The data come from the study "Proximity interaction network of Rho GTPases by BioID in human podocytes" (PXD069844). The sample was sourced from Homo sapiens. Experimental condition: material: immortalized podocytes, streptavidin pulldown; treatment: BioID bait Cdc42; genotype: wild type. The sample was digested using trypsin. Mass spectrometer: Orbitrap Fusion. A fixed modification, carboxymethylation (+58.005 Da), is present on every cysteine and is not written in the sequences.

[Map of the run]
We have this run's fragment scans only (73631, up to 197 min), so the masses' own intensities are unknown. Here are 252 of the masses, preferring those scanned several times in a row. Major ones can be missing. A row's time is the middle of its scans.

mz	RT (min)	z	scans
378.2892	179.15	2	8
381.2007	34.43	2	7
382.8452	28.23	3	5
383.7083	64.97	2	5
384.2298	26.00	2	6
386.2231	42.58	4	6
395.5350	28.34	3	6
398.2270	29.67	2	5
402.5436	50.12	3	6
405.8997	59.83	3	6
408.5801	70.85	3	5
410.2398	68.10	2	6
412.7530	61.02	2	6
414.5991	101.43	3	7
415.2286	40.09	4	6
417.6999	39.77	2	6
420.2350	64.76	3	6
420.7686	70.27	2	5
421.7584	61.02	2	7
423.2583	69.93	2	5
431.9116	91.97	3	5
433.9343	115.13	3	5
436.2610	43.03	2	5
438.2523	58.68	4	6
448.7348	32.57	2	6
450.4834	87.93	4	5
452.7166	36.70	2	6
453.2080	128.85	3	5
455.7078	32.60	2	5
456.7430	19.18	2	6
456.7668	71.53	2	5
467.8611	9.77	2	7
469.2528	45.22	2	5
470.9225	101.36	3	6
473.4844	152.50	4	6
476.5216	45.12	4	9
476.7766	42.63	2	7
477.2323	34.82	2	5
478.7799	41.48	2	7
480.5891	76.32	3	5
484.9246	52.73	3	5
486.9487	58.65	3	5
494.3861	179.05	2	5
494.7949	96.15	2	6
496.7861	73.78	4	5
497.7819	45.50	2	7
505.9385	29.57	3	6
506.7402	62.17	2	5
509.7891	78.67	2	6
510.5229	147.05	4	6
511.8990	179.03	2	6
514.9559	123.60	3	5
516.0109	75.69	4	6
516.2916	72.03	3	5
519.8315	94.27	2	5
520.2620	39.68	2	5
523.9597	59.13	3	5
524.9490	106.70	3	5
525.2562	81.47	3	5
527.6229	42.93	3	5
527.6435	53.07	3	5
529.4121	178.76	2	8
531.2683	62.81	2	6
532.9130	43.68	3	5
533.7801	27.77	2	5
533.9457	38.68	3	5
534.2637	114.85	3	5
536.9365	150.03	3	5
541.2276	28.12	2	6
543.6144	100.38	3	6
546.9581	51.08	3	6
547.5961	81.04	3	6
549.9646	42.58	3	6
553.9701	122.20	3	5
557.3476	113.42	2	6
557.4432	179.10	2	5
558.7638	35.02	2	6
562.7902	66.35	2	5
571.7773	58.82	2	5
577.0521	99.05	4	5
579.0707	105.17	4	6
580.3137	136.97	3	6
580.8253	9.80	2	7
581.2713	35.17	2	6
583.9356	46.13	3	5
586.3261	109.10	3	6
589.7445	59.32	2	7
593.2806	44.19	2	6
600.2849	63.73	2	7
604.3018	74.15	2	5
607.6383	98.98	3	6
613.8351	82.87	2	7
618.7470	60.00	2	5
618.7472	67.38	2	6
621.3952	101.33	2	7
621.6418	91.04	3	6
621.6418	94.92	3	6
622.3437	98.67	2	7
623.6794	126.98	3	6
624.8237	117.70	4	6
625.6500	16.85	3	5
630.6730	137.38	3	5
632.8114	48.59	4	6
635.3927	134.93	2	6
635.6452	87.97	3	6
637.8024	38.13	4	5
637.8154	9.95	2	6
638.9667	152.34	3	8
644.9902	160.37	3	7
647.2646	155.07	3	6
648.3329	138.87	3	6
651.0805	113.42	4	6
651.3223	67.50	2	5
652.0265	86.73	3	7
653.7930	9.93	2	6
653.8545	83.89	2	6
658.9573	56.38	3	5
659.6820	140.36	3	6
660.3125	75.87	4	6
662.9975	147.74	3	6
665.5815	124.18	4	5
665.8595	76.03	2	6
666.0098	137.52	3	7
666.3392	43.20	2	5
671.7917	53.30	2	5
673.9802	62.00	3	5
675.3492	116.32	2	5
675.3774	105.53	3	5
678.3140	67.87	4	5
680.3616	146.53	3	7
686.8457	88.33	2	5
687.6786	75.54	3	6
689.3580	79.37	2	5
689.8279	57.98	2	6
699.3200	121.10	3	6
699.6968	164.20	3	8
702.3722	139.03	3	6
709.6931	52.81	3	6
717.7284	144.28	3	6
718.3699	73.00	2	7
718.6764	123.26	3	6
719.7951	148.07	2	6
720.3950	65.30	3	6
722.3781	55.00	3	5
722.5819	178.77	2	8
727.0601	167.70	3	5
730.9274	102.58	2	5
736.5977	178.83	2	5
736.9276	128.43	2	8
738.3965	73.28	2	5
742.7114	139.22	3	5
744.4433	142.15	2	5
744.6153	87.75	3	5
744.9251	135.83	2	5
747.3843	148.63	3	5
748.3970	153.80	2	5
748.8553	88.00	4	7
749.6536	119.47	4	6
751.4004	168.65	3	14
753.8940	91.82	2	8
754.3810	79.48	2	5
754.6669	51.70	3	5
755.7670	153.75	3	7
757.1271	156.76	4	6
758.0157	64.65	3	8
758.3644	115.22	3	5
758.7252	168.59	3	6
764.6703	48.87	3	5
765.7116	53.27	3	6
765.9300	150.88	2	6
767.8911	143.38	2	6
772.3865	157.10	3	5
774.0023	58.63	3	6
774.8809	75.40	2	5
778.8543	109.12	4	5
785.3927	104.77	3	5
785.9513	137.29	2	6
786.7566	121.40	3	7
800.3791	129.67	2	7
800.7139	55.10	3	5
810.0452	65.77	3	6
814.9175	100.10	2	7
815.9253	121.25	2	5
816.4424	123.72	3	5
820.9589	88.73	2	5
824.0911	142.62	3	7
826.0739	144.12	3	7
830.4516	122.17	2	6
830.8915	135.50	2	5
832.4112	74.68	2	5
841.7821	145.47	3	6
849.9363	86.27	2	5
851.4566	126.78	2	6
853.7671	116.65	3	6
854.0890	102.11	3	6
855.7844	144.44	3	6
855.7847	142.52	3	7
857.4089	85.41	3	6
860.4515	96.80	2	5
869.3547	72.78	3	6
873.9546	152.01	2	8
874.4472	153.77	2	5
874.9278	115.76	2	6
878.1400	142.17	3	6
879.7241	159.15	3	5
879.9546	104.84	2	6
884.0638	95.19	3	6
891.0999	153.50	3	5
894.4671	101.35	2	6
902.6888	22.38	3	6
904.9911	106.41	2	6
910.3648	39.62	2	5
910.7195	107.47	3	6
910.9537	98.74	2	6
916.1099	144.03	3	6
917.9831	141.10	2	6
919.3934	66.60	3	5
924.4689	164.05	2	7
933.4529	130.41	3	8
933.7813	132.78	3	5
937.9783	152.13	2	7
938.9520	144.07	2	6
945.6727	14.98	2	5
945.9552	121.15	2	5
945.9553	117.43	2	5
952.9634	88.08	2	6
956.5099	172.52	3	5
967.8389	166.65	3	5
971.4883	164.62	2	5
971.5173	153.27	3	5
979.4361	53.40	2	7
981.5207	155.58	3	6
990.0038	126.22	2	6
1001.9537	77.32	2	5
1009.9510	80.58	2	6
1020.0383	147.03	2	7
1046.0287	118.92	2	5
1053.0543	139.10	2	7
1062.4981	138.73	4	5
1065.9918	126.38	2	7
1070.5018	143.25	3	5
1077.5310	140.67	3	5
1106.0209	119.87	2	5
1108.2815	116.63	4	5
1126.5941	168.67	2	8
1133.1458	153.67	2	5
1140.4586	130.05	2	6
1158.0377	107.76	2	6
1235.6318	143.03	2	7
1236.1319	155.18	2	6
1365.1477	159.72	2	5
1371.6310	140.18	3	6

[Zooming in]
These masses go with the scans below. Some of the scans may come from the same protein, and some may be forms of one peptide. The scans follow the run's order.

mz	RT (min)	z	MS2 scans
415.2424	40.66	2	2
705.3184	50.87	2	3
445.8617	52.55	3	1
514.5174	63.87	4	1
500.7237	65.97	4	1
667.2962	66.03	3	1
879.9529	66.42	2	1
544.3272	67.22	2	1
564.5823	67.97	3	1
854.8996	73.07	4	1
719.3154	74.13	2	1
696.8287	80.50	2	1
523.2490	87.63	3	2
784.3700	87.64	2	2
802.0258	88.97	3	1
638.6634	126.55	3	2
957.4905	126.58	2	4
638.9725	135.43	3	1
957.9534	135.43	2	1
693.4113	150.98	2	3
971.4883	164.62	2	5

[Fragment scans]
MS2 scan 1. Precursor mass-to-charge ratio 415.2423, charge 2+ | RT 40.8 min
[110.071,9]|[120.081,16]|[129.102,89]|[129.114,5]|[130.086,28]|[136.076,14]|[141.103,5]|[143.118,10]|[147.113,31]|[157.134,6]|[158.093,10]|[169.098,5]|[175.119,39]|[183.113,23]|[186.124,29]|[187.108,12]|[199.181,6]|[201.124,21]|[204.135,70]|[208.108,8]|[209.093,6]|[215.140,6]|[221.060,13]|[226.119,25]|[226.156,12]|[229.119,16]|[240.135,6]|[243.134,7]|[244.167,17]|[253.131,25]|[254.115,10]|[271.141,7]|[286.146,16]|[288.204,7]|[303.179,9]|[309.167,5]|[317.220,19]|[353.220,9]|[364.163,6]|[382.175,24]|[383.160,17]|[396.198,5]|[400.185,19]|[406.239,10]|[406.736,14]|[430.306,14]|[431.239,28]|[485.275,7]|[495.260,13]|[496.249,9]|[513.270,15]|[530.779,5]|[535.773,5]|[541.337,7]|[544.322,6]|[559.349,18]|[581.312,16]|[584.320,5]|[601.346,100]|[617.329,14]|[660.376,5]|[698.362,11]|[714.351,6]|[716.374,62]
Putative IDs:
#1 [+27.9949]-NKELIGK	90%
Source protein: Catenin delta-1 (CTNND1, O60716) (or a close relative)
Fragment assignments:
  147.11 y(1)
  204.14 y(2)
  317.22 y(3)
  430.31 y(4)
  559.35 y(5)
  271.14 b(2)
  400.19 b(3)
  513.27 b(4)
  129.10 y(1)-H2O
  130.09 y(1)-NH3
  186.12 y(2)-H2O
  187.11 y(2)-NH3
  541.34 y(5)-H2O
  253.13 b(2)-H2O
  254.12 b(2)-NH3
  382.18 b(3)-H2O
  383.16 b(3)-NH3
  495.26 b(4)-H2O
  496.25 b(4)-NH3
  485.28 a(4)
  406.24 parent-H2O²⁺
  406.74 parent-NH3²⁺

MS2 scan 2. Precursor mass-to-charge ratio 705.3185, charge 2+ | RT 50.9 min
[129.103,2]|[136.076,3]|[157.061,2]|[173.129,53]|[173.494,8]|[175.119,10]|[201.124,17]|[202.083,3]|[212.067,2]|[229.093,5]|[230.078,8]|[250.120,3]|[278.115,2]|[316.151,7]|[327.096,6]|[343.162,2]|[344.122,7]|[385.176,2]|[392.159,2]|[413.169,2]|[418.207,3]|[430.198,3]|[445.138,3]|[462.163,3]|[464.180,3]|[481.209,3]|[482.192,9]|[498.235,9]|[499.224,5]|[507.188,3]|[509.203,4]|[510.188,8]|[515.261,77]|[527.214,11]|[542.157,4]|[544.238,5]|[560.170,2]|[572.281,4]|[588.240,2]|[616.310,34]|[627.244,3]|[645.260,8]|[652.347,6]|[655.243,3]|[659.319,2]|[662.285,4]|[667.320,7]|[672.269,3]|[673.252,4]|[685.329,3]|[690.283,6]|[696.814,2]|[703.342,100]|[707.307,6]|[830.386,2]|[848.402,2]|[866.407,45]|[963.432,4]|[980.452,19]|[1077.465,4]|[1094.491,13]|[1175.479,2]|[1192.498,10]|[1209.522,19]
Putative IDs:
#1 SLDNNYSTPNER	99%
Source protein: Catenin delta-1 (CTNND1, O60716)
Fragment assignments:
  175.12 y(1)
  418.21 y(3)
  515.26 y(4)
  616.31 y(5)
  703.34 y(6)
  866.41 y(7)
  980.45 y(8)
  1094.49 y(9)
  1209.52 y(10)
  201.12 b(2)
  316.15 b(3)
  430.20 b(4)
  544.24 b(5)
  707.31 b(6)
  498.24 y(4)-NH3
  685.33 y(6)-H2O
  848.40 y(7)-H2O
  963.43 y(8)-NH3
  1077.47 y(9)-NH3
  1192.50 y(10)-NH3
  413.17 b(4)-NH3
  527.21 b(5)-NH3
  690.28 b(6)-NH3
  173.13 a(2)
  696.81 parent-NH3²⁺
  202.08 int(DN-CO)
  229.09 int(NN)
  230.08 int(DN)
  250.12 int(NY-CO)
  278.12 int(NY)
  343.16 int(LDN)
  344.12 int(DNN)
  392.16 int(NNY)
  507.19 int(DNNY)
  136.08 Y immonium

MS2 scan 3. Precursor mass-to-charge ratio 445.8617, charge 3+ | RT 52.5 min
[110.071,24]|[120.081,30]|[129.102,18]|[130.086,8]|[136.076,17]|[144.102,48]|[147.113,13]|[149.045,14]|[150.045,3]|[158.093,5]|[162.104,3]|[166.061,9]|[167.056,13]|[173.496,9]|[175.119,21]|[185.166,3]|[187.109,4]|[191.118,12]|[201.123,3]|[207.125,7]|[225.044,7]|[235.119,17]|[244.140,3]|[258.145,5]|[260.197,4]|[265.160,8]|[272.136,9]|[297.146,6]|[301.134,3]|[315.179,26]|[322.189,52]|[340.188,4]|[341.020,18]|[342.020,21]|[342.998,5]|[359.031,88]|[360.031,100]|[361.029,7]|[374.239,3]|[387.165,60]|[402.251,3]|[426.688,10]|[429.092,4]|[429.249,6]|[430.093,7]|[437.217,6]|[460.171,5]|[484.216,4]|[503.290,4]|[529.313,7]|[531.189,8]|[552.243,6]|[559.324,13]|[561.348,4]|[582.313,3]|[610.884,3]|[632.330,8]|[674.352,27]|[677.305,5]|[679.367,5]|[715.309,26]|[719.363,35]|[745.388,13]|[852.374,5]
Putative IDs:
#1 S[+27.9949]RDPHYDDFR	50%
#2 [+27.9949]-SRDPHYDDFR	25%
#3 another sequence or form	25%
Same sequence; the site is what is uncertain.
Source protein: Lipolysis-stimulated lipoprotein receptor (LSR, Q86X29), if the peptide is right
Fragment assignments for the first candidate:
  175.12 y(1)
  322.19 y(2)
  437.22 y(3)
  552.24 y(4)
  715.31 y(5)
  852.37 y(6)
  426.69 y(6)²⁺
  272.14 b(2)
  387.17 b(3)
  484.22 b(4)
  158.09 y(1)-NH3
  244.14 a(2)
  531.19 int(HYDD)
  110.07 H immonium
  120.08 F immonium
  136.08 Y immonium

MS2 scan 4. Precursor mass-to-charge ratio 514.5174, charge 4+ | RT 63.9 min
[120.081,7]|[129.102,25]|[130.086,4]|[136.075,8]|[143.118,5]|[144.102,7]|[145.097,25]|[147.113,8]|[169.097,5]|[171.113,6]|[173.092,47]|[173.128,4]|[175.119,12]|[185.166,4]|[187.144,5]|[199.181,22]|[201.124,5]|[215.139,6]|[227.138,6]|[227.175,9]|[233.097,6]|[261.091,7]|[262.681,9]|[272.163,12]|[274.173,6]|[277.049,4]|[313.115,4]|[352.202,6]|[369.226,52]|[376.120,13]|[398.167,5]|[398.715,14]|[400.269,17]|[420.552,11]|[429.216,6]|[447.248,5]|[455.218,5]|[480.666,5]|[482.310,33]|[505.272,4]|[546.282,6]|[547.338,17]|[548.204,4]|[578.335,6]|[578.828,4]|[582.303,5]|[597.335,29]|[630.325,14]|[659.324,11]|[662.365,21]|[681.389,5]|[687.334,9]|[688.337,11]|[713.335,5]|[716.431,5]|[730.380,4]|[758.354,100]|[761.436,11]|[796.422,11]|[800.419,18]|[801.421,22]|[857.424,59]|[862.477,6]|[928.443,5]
Putative IDs:
#1 [+27.9949]-GKKPIEDPANDTVDFPKR	85%
#2 another sequence or form	15%
Source protein: Catenin delta-1 (CTNND1, O60716)
Fragment assignments:
  175.12 y(1)
  400.27 y(3)
  547.34 y(4)
  274.17 y(4)²⁺
  662.37 y(5)
  761.44 y(6)
  862.48 y(7)
  546.28 y(9)²⁺
  630.33 y(11)²⁺
  420.55 y(11)³⁺
  857.42 y(15)²⁺
  429.22 y(15)⁴⁺
  681.39 b(6)
  796.42 b(7)
  398.72 b(7)²⁺
  447.25 b(8)²⁺
  398.17 int(DPAN)
  455.22 int(PIED)
  120.08 F immonium

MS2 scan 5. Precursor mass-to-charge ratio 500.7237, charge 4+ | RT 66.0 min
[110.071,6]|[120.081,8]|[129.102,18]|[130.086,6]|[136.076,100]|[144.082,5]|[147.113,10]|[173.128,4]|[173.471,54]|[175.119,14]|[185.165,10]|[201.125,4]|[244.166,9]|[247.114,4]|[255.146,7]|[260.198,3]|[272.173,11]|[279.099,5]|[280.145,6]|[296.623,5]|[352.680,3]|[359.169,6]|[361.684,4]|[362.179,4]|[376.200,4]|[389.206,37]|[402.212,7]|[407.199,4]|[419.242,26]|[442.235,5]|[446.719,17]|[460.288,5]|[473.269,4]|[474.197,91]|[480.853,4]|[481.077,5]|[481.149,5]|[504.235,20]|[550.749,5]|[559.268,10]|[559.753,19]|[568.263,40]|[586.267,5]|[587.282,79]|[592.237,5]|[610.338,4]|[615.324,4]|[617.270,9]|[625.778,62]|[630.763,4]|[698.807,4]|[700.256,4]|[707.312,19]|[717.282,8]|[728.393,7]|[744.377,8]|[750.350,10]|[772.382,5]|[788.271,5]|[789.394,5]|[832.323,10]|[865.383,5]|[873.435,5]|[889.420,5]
Putative IDs:
#1 SRDDLYDQDDSRDFPR	99%
Source protein: Lipolysis-stimulated lipoprotein receptor (LSR, Q86X29)
Fragment assignments:
  175.12 y(1)
  272.17 y(2)
  419.24 y(3)
  389.21 y(6)²⁺
  446.72 y(7)²⁺
  504.24 y(8)²⁺
  568.26 y(9)²⁺
  625.78 y(10)²⁺
  707.31 y(11)²⁺
  359.17 b(3)
  474.20 b(4)
  587.28 b(5)
  750.35 b(6)
  865.38 b(7)
  255.15 y(2)-NH3
  402.21 y(3)-NH3
  559.75 y(9)-NH3²⁺
  617.27 y(10)-NH3²⁺
  279.10 int(YD)
  120.08 F immonium
  136.08 Y immonium

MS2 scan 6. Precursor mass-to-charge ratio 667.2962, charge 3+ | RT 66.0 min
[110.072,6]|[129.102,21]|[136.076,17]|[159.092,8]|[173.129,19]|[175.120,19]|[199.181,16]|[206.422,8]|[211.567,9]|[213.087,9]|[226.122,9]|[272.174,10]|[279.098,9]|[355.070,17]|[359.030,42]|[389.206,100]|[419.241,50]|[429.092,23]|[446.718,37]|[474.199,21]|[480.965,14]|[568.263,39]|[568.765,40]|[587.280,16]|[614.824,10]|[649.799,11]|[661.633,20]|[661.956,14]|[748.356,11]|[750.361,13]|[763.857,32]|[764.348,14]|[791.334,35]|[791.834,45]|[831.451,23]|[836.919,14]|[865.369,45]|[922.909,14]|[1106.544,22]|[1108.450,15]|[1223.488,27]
The same neutral mass as scan 5, at another charge and at about the same time. The peaks in common include that scan's b(5), b(7), y(1), y(2), y(3), y(6)²⁺, y(7)²⁺ and y(9)²⁺.
Putative IDs:
#1 SRDDLYDQDDSRDFPR	99%
Source protein: Lipolysis-stimulated lipoprotein receptor (LSR, Q86X29)
Fragment assignments:
  175.12 y(1)
  272.17 y(2)
  419.24 y(3)
  389.21 y(6)²⁺
  446.72 y(7)²⁺
  568.26 y(9)²⁺
  763.86 y(12)²⁺
  474.20 b(4)
  587.28 b(5)
  865.37 b(7)
  1108.45 b(9)
  1223.49 b(10)
  791.33 b(13)²⁺
  661.63 parent-NH3³⁺
  279.10 int(YD)
  136.08 Y immonium
  568.77 y(9)²⁺+i
  791.83 b(13)²⁺+i

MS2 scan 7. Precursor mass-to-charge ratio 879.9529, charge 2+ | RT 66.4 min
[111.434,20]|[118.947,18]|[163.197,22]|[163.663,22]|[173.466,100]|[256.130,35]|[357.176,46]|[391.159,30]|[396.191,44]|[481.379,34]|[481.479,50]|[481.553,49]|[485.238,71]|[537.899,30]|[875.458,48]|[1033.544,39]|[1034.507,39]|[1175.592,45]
Putative IDs:
#1 [+42.0106]-AAATGAVAASAASGQAEGKK	90%
Source protein: SAFB-like transcription modulator (SLTM, Q9NWH9)
Fragment assignments:
  875.46 y(9)
  1033.54 y(11)
  1175.59 y(13)
  256.13 b(3)
  357.18 b(4)
  485.24 b(6)
  396.19 b(5)-H2O

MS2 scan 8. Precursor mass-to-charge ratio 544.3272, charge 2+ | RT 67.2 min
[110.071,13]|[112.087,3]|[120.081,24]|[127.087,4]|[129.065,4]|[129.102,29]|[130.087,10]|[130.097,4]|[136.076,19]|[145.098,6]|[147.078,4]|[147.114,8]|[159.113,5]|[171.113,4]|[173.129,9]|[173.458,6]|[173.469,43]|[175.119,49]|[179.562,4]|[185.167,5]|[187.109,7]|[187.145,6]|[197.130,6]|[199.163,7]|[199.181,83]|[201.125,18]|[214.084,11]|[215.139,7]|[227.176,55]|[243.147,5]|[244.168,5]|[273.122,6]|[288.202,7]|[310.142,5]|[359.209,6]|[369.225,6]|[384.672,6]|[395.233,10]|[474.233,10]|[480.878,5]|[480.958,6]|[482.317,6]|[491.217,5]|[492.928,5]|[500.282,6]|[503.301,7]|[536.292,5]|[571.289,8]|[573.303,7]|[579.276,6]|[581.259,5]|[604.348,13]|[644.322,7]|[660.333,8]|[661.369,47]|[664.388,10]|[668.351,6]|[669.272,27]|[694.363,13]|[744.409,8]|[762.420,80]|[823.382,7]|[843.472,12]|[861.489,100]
Putative IDs:
#1 LIVTGTSIQR	99%
Source protein: WD repeat-containing protein 70 (WDR70, Q9NW82)
Fragment assignments:
  175.12 y(1)
  503.30 y(4)
  604.35 y(5)
  661.37 y(6)
  762.42 y(7)
  861.49 y(8)
  227.18 b(2)
  744.41 y(7)-H2O
  843.47 y(8)-H2O
  199.18 a(2)
  173.13 int(VT-CO)
  201.13 int(VT)
  112.09 R-NH3 immonium

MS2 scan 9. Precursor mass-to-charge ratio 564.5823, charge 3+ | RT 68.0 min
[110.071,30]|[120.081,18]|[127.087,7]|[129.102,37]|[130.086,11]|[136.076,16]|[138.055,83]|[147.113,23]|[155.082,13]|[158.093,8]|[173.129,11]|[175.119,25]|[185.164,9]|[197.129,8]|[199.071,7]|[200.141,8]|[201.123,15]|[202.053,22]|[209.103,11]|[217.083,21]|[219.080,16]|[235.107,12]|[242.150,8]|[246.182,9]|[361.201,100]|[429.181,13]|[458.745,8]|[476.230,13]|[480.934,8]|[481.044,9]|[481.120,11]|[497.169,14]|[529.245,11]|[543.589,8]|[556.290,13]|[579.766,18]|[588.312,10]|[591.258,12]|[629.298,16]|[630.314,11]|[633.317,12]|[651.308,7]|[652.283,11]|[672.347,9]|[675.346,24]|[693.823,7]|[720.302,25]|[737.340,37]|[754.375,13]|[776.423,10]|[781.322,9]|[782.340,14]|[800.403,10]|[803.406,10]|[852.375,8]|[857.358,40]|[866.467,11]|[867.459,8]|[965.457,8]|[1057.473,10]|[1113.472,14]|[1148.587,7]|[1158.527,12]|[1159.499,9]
Putative IDs:
#1 AM[+15.9949]SEVTSLHEDDWR	99%
Source protein: Lipolysis-stimulated lipoprotein receptor (LSR, Q86X29)
Fragment assignments:
  175.12 y(1)
  361.20 y(2)
  476.23 y(3)
  591.26 y(4)
  720.30 y(5)
  857.36 y(6)
  429.18 y(6)²⁺
  1057.47 y(8)
  529.25 y(8)²⁺
  1158.53 y(9)
  579.77 y(9)²⁺
  629.30 y(10)²⁺
  693.82 y(11)²⁺
  737.34 y(12)²⁺
  219.08 b(2)
  158.09 y(1)-NH3
  155.08 b(2)-CH4SO
  497.17 int(HEDD)
  110.07 H immonium

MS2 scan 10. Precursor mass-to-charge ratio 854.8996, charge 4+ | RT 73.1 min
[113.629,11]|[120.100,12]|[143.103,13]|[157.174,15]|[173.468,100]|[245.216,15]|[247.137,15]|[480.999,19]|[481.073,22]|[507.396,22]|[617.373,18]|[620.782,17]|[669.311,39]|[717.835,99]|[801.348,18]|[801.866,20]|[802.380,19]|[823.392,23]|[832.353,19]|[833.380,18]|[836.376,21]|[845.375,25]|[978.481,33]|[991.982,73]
Putative IDs:
#1 RRPHKEEEEEAYYPPAPPPYSETDSQASR	60%
#2 another sequence or form	40%
Source protein: Lipolysis-stimulated lipoprotein receptor (LSR, Q86X29), if the peptide is right
Fragment assignments:
  620.78 y(11)²⁺
  669.31 y(12)²⁺
  717.84 y(13)²⁺
  991.98 b(16)²⁺

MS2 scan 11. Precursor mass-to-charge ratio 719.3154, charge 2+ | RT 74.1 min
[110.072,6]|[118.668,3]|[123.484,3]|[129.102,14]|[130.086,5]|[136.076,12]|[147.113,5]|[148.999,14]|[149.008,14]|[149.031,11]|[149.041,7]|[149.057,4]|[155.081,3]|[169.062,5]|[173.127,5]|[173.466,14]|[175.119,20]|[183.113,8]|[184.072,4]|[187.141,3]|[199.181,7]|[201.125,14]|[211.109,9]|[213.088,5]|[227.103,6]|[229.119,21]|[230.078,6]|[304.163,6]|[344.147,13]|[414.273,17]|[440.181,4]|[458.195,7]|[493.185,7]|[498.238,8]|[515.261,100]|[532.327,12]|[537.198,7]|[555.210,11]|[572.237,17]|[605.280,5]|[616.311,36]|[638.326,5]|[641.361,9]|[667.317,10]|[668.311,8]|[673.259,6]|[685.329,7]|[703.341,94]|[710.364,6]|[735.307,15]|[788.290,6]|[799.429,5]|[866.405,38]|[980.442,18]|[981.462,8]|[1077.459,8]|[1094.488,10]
Relative to scan 2, the neutral mass is about 27.99 Da heavier. Recurring here: that scan's y(1), y(4), y(5), y(6), y(7), y(8) and y(9). Shifted by that mass: scan 2's b(2) to 229.12, b(3) to 344.15, b(4) to 458.20, b(5) to 572.24, b(6) to 735.31.
Putative IDs:
#1 [+27.9949]-SLDNNYSTPNER	85%
#2 another sequence or form	15%
Source protein: Catenin delta-1 (CTNND1, O60716)
Fragment assignments:
  175.12 y(1)
  304.16 y(2)
  515.26 y(4)
  616.31 y(5)
  703.34 y(6)
  866.41 y(7)
  980.44 y(8)
  1094.49 y(9)
  229.12 b(2)
  344.15 b(3)
  458.20 b(4)
  572.24 b(5)
  735.31 b(6)
  498.24 y(4)-NH3
  685.33 y(6)-H2O
  1077.46 y(9)-NH3
  211.11 b(2)-H2O
  440.18 b(4)-H2O
  555.21 b(5)-NH3
  201.13 a(2)
  230.08 int(DN)
  136.08 Y immonium

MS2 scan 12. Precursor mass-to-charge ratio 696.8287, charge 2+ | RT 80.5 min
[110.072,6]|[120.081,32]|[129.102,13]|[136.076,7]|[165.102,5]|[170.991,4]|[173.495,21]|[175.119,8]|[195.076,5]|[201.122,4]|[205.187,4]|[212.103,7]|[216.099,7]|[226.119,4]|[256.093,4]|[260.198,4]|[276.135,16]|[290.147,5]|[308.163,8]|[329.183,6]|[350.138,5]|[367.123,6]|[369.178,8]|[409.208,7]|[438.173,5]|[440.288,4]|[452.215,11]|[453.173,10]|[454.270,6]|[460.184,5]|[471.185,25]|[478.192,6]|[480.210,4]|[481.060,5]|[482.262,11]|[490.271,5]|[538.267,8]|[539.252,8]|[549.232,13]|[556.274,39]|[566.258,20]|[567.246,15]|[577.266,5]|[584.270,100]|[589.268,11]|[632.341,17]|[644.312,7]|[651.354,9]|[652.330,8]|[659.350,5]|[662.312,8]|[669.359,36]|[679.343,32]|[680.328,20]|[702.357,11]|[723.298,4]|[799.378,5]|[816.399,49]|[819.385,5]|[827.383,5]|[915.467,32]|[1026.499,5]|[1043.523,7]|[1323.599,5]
Putative IDs:
#1 SDFQVNLNNAS[+27.9949]R	90%
Source protein: Catenin delta-1 (CTNND1, O60716)
Fragment assignments:
  175.12 y(1)
  290.15 y(2)
  589.27 y(5)
  702.36 y(6)
  816.40 y(7)
  915.47 y(8)
  1043.52 y(9)
  350.14 b(3)
  478.19 b(4)
  577.27 b(5)
  799.38 y(7)-NH3
  1026.50 y(9)-NH3
  644.31 y(11)-H2O²⁺
  460.18 b(4)-H2O
  120.08 F immonium

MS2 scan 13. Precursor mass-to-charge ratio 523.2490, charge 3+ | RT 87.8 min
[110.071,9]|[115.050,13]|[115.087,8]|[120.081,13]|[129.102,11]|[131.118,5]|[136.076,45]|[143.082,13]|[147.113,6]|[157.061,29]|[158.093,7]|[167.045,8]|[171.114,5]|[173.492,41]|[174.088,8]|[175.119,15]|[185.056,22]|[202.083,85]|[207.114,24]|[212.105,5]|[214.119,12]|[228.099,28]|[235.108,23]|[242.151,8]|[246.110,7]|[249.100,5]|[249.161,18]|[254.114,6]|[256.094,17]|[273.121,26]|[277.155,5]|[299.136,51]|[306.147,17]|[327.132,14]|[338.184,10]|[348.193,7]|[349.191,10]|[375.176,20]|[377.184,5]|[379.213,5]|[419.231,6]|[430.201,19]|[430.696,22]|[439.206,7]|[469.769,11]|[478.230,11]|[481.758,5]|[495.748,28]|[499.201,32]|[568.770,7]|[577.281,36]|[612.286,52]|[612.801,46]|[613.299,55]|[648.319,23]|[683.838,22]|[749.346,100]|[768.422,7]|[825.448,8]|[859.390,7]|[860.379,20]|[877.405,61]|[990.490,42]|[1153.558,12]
Putative IDs:
#1 SNAAAYLQHLCYR	99%
Source protein: Catenin delta-1 (CTNND1, O60716)
Fragment assignments:
  175.12 y(1)
  338.18 y(2)
  499.20 y(3)
  612.29 y(4)
  749.35 y(5)
  375.18 y(5)²⁺
  877.41 y(6)
  439.21 y(6)²⁺
  990.49 y(7)
  495.75 y(7)²⁺
  1153.56 y(8)
  577.28 y(8)²⁺
  612.80 y(9)²⁺
  648.32 y(10)²⁺
  683.84 y(11)²⁺
  202.08 b(2)
  273.12 b(3)
  158.09 y(1)-NH3
  860.38 y(6)-NH3
  430.70 y(6)-NH3²⁺
  568.77 y(8)-NH3²⁺
  185.06 b(2)-NH3
  256.09 b(3)-NH3
  327.13 b(4)-NH3
  174.09 a(2)
  115.09 int(AA-CO)
  143.08 int(AA)
  207.11 int(AY-CO)
  214.12 int(AAA)
  235.11 int(AY)
  242.15 int(LQ)
  249.16 int(YL-CO)
  277.16 int(YL)
  306.15 int(AAY)
  348.19 int(AYL)
  377.18 int(AAAY)
  379.21 int(LQH)
  419.23 int(AAYL)
  110.07 H immonium
  136.08 Y immonium
  613.30 y(9)²⁺+i

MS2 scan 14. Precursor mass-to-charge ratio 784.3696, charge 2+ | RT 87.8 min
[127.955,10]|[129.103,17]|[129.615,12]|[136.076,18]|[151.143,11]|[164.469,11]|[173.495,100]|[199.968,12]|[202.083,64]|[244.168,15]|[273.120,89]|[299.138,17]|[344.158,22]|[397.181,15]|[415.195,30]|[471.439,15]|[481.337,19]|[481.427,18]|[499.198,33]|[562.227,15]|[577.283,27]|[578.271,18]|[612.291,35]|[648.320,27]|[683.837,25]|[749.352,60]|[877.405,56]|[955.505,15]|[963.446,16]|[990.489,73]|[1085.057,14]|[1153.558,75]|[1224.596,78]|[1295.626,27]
Same neutral mass as scan 13, in a different charge state and at about the same time. Shared peaks include scan 13's y(4), y(5), y(6), y(7), y(8), y(8)²⁺, y(10)²⁺ and y(11)²⁺.
Putative IDs:
#1 SNAAAYLQHLCYR	99%
Source protein: Catenin delta-1 (CTNND1, O60716)
Fragment assignments:
  499.20 y(3)
  612.29 y(4)
  749.35 y(5)
  877.41 y(6)
  990.49 y(7)
  1153.56 y(8)
  577.28 y(8)²⁺
  1224.60 y(9)
  1295.63 y(10)
  648.32 y(10)²⁺
  683.84 y(11)²⁺
  202.08 b(2)
  273.12 b(3)
  344.16 b(4)
  415.20 b(5)
  578.27 b(6)
  397.18 b(5)-H2O
  136.08 Y immonium

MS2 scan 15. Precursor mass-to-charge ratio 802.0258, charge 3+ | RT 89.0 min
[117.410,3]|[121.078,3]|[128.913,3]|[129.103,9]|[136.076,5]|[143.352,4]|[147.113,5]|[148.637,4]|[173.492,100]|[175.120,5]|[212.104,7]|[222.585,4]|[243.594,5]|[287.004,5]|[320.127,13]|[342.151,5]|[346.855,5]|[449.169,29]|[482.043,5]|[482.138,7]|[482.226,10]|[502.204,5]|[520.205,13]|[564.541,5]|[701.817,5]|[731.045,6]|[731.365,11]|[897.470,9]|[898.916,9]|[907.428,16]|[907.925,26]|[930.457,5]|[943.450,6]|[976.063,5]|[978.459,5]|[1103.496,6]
Putative IDs:
#1 [+27.9949]-YQEAAPNVANNTGPHAASCFGAK	40%
#2 another sequence or form	60%
Source protein: Catenin delta-1 (CTNND1, O60716), if the peptide is right
Fragment assignments:
  147.11 y(1)
  1103.50 y(11)
  907.43 y(18)²⁺
  978.46 y(20)²⁺
  320.13 b(2)
  449.17 b(3)
  520.21 b(4)
  129.10 y(1)-H2O
  898.92 y(18)-NH3²⁺
  136.08 Y immonium
  907.93 y(18)²⁺+i

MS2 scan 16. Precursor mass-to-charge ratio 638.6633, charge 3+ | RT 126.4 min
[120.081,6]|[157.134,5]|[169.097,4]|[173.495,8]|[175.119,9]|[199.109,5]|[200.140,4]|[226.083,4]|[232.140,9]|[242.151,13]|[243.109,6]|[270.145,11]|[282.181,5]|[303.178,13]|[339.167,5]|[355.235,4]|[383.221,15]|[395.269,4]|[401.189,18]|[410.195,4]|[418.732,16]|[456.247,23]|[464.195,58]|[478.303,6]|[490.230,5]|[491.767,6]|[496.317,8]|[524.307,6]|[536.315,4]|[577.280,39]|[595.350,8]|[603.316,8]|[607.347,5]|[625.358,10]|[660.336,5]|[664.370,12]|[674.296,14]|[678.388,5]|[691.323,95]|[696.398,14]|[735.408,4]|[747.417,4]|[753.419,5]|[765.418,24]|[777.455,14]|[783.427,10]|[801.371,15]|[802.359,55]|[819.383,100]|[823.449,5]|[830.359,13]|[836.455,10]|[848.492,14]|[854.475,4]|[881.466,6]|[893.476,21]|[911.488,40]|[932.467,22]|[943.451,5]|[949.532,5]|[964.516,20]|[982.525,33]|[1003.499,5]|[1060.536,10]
Putative IDs:
#1 TPAILEASAGAIQNLCAGR	99%
Source protein: Catenin delta-1 (CTNND1, O60716)
Fragment assignments:
  175.12 y(1)
  232.14 y(2)
  303.18 y(3)
  464.20 y(4)
  577.28 y(5)
  691.32 y(6)
  819.38 y(7)
  410.20 y(7)²⁺
  932.47 y(8)
  1003.50 y(9)
  1060.54 y(10)
  199.11 b(2)
  270.15 b(3)
  496.32 b(5)
  625.36 b(6)
  696.40 b(7)
  783.43 b(8)
  854.48 b(9)
  911.49 b(10)
  982.53 b(11)
  674.30 y(6)-NH3
  802.36 y(7)-NH3
  478.30 b(5)-H2O
  607.35 b(6)-H2O
  678.39 b(7)-H2O
  765.42 b(8)-H2O
  836.46 b(9)-H2O
  893.48 b(10)-H2O
  964.52 b(11)-H2O
  242.15 a(3)
  169.10 int(PA)
  243.11 int(QN)
  282.18 int(PAI)
  395.27 int(PAIL)
  524.31 int(PAILE)
  595.35 int(PAILEA)

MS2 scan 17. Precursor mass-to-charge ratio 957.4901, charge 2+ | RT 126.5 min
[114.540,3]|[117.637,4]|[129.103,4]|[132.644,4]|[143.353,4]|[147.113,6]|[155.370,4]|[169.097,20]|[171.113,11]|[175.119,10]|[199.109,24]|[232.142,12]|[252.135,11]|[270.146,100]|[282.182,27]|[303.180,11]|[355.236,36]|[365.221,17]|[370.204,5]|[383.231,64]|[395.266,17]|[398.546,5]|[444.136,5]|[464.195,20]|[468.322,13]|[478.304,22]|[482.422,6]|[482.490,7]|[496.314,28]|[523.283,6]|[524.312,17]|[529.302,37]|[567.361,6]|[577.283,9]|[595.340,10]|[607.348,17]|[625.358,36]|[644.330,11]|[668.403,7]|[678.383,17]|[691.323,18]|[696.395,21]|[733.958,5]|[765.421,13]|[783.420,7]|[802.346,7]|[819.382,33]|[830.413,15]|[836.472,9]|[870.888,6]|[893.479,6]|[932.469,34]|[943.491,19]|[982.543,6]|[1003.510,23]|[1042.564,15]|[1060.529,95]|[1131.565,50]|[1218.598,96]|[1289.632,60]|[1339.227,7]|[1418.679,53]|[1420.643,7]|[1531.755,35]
The same neutral mass as scan 16, at another charge and at about the same time. The peaks in common include scan 16's y(3), y(4), y(5), y(6), y(7), y(8), y(9) and y(10).
Putative IDs:
#1 TPAILEASAGAIQNLCAGR	99%
Source protein: Catenin delta-1 (CTNND1, O60716)
Fragment assignments:
  175.12 y(1)
  232.14 y(2)
  303.18 y(3)
  464.20 y(4)
  577.28 y(5)
  691.32 y(6)
  819.38 y(7)
  932.47 y(8)
  1003.51 y(9)
  1060.53 y(10)
  1131.57 y(11)
  1218.60 y(12)
  1289.63 y(13)
  1418.68 y(14)
  1531.76 y(15)
  199.11 b(2)
  270.15 b(3)
  383.23 b(4)
  496.31 b(5)
  625.36 b(6)
  696.40 b(7)
  783.42 b(8)
  802.35 y(7)-NH3
  252.14 b(3)-H2O
  365.22 b(4)-H2O
  478.30 b(5)-H2O
  607.35 b(6)-H2O
  678.38 b(7)-H2O
  765.42 b(8)-H2O
  893.48 b(10)-H2O
  171.11 a(2)
  355.24 a(4)
  468.32 a(5)
  668.40 a(7)
  169.10 int(PA)
  282.18 int(PAI)
  395.27 int(PAIL)
  524.31 int(PAILE)
Another precursor seems to contribute: ISVGSDSDLVIWDPDAVK, 2+, precursor 958.49. Ions: y(1) 147.11, y(5) 529.30, y(6) 644.33, y(7) 830.41, y(8) 943.49, y(9) 1042.56

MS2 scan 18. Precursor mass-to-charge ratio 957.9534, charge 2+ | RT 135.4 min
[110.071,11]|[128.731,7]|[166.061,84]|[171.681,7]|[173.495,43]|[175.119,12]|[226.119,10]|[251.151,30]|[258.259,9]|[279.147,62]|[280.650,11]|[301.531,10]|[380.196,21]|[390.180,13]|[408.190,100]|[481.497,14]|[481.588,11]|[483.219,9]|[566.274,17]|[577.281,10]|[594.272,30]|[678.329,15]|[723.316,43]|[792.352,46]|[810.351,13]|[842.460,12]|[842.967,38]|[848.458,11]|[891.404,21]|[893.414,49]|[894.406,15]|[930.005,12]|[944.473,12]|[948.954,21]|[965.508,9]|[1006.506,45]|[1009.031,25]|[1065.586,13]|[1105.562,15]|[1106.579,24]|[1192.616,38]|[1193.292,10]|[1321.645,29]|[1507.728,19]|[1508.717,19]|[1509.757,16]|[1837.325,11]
Putative IDs:
#1 [+27.9949]-HIEWESVLTNTAGCLR	90%
Source protein: Catenin delta-1 (CTNND1, O60716)
Fragment assignments:
  175.12 y(1)
  577.28 y(5)
  678.33 y(6)
  893.41 y(8)
  1006.51 y(9)
  1105.56 y(10)
  1192.62 y(11)
  1321.65 y(12)
  1507.73 y(13)
  166.06 b(1)
  279.15 b(2)
  408.19 b(3)
  594.27 b(4)
  723.32 b(5)
  810.35 b(6)
  390.18 b(3)-H2O
  891.40 b(7)-H2O
  251.15 a(2)
  380.20 a(3)
  566.27 a(4)
  948.95 parent-H2O²⁺
  110.07 H immonium

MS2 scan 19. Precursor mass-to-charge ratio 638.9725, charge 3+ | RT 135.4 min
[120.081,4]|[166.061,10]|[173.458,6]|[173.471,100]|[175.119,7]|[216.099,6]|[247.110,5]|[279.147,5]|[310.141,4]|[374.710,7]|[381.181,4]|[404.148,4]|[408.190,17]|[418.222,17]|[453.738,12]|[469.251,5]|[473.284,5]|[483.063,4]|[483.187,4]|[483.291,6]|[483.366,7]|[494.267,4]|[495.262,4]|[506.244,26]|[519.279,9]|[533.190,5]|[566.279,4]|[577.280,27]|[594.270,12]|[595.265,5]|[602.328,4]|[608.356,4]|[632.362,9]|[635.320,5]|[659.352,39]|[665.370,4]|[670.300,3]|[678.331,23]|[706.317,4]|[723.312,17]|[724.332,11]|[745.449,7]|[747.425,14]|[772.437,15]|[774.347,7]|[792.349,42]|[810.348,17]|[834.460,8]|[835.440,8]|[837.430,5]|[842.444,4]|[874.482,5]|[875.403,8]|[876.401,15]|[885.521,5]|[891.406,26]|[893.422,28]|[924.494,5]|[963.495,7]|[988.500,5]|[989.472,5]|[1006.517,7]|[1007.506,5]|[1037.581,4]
The same neutral mass as scan 18, in a different charge state and at about the same time. The peaks in common include that scan's b(4), b(5), b(6), y(1), y(5), y(6), y(8) and y(9).
Putative IDs:
#1 [+27.9949]-HIEWESVLTNTAGCLR	90%
Source protein: Catenin delta-1 (CTNND1, O60716)
Fragment assignments:
  175.12 y(1)
  506.24 y(4)
  577.28 y(5)
  678.33 y(6)
  893.42 y(8)
  1006.52 y(9)
  166.06 b(1)
  279.15 b(2)
  408.19 b(3)
  594.27 b(4)
  723.31 b(5)
  810.35 b(6)
  875.40 y(8)-H2O
  876.40 y(8)-NH3
  988.50 y(9)-H2O
  989.47 y(9)-NH3
  891.41 b(7)-H2O
  566.28 a(4)

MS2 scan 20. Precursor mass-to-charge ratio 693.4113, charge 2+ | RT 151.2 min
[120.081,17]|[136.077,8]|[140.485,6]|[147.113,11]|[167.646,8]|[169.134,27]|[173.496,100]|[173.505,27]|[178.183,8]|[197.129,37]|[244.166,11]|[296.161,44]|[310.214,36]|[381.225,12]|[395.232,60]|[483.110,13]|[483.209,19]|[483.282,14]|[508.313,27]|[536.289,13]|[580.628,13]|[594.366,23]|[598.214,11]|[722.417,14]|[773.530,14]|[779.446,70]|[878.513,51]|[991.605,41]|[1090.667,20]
Putative IDs:
#1 [+27.9949]-GIPVLVGLLDHPK	90%
Source protein: Catenin delta-1 (CTNND1, O60716)
Fragment assignments:
  147.11 y(1)
  244.17 y(2)
  381.23 y(3)
  722.42 y(6)
  779.45 y(7)
  878.51 y(8)
  991.61 y(9)
  1090.67 y(10)
  594.37 y(11)²⁺
  296.16 b(3)
  395.23 b(4)
  508.31 b(5)
  169.13 int(PV-CO)
  197.13 int(PV)
  310.21 int(IPV)

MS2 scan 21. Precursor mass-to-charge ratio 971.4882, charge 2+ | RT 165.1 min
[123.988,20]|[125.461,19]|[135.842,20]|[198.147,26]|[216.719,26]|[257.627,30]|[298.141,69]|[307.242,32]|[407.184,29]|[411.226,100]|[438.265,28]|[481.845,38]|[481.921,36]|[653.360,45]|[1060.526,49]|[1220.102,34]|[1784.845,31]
Putative IDs:
#1 [+27.9949]-TPAILEASAGAIQNLCAGR	40%
#2 another sequence or form	60%
Source protein: Catenin delta-1 (CTNND1, O60716), if the peptide is right
Fragment assignments:
  1060.53 y(10)
  298.14 b(3)
  411.23 b(4)
  653.36 b(6)

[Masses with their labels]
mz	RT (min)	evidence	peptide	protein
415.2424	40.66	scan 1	[+27.9949]-NKELIGK	CTNND1 (or a close relative)
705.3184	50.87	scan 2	SLDNNYSTPNER	CTNND1
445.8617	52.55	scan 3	S[+27.9949]RDPHYDDFR (uncertain)	LSR, if the peptide is right
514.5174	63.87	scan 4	[+27.9949]-GKKPIEDPANDTVDFPKR	CTNND1
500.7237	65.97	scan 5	SRDDLYDQDDSRDFPR	LSR
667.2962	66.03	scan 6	SRDDLYDQDDSRDFPR	LSR
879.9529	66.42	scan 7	[+42.0106]-AAATGAVAASAASGQAEGKK	SLTM
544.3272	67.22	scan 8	LIVTGTSIQR	WDR70
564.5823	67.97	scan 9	AM[+15.9949]SEVTSLHEDDWR	LSR
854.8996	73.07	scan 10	RRPHKEEEEEAYYPPAPPPYSETDSQASR (uncertain)	LSR, if the peptide is right
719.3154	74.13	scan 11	[+27.9949]-SLDNNYSTPNER	CTNND1
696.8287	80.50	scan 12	SDFQVNLNNAS[+27.9949]R	CTNND1
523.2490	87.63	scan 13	SNAAAYLQHLCYR	CTNND1
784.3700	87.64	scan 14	SNAAAYLQHLCYR	CTNND1
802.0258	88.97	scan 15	[+27.9949]-YQEAAPNVANNTGPHAASCFGAK (only a guess)	CTNND1, if the peptide is right
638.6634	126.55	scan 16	TPAILEASAGAIQNLCAGR	CTNND1
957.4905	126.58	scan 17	TPAILEASAGAIQNLCAGR	CTNND1
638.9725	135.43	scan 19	[+27.9949]-HIEWESVLTNTAGCLR	CTNND1
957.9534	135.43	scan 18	[+27.9949]-HIEWESVLTNTAGCLR	CTNND1
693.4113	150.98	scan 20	[+27.9949]-GIPVLVGLLDHPK	CTNND1
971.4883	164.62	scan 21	[+27.9949]-TPAILEASAGAIQNLCAGR (only a guess)	CTNND1, if the peptide is right

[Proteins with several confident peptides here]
- Scans 1, 2, 4, 11, 12, 13, 14, 16, 17, 18, 19 and 20: 8 peptides of Catenin delta-1 (CTNND1, O60716). These scans cover residues 384-396, 409-421, 520-535, 632-649, 677-695, 743-749, 847-858 and 899-910 of its 968 residues. 1 of the peptides could also come from a close relative. Scans 15 and 21 may belong here too.
- Scans 5, 6 and 9: 2 peptides of Lipolysis-stimulated lipoprotein receptor (LSR, Q86X29). These scans cover residues 430-443 and 530-545 of its 649 residues. Scans 3 and 10 may belong here too.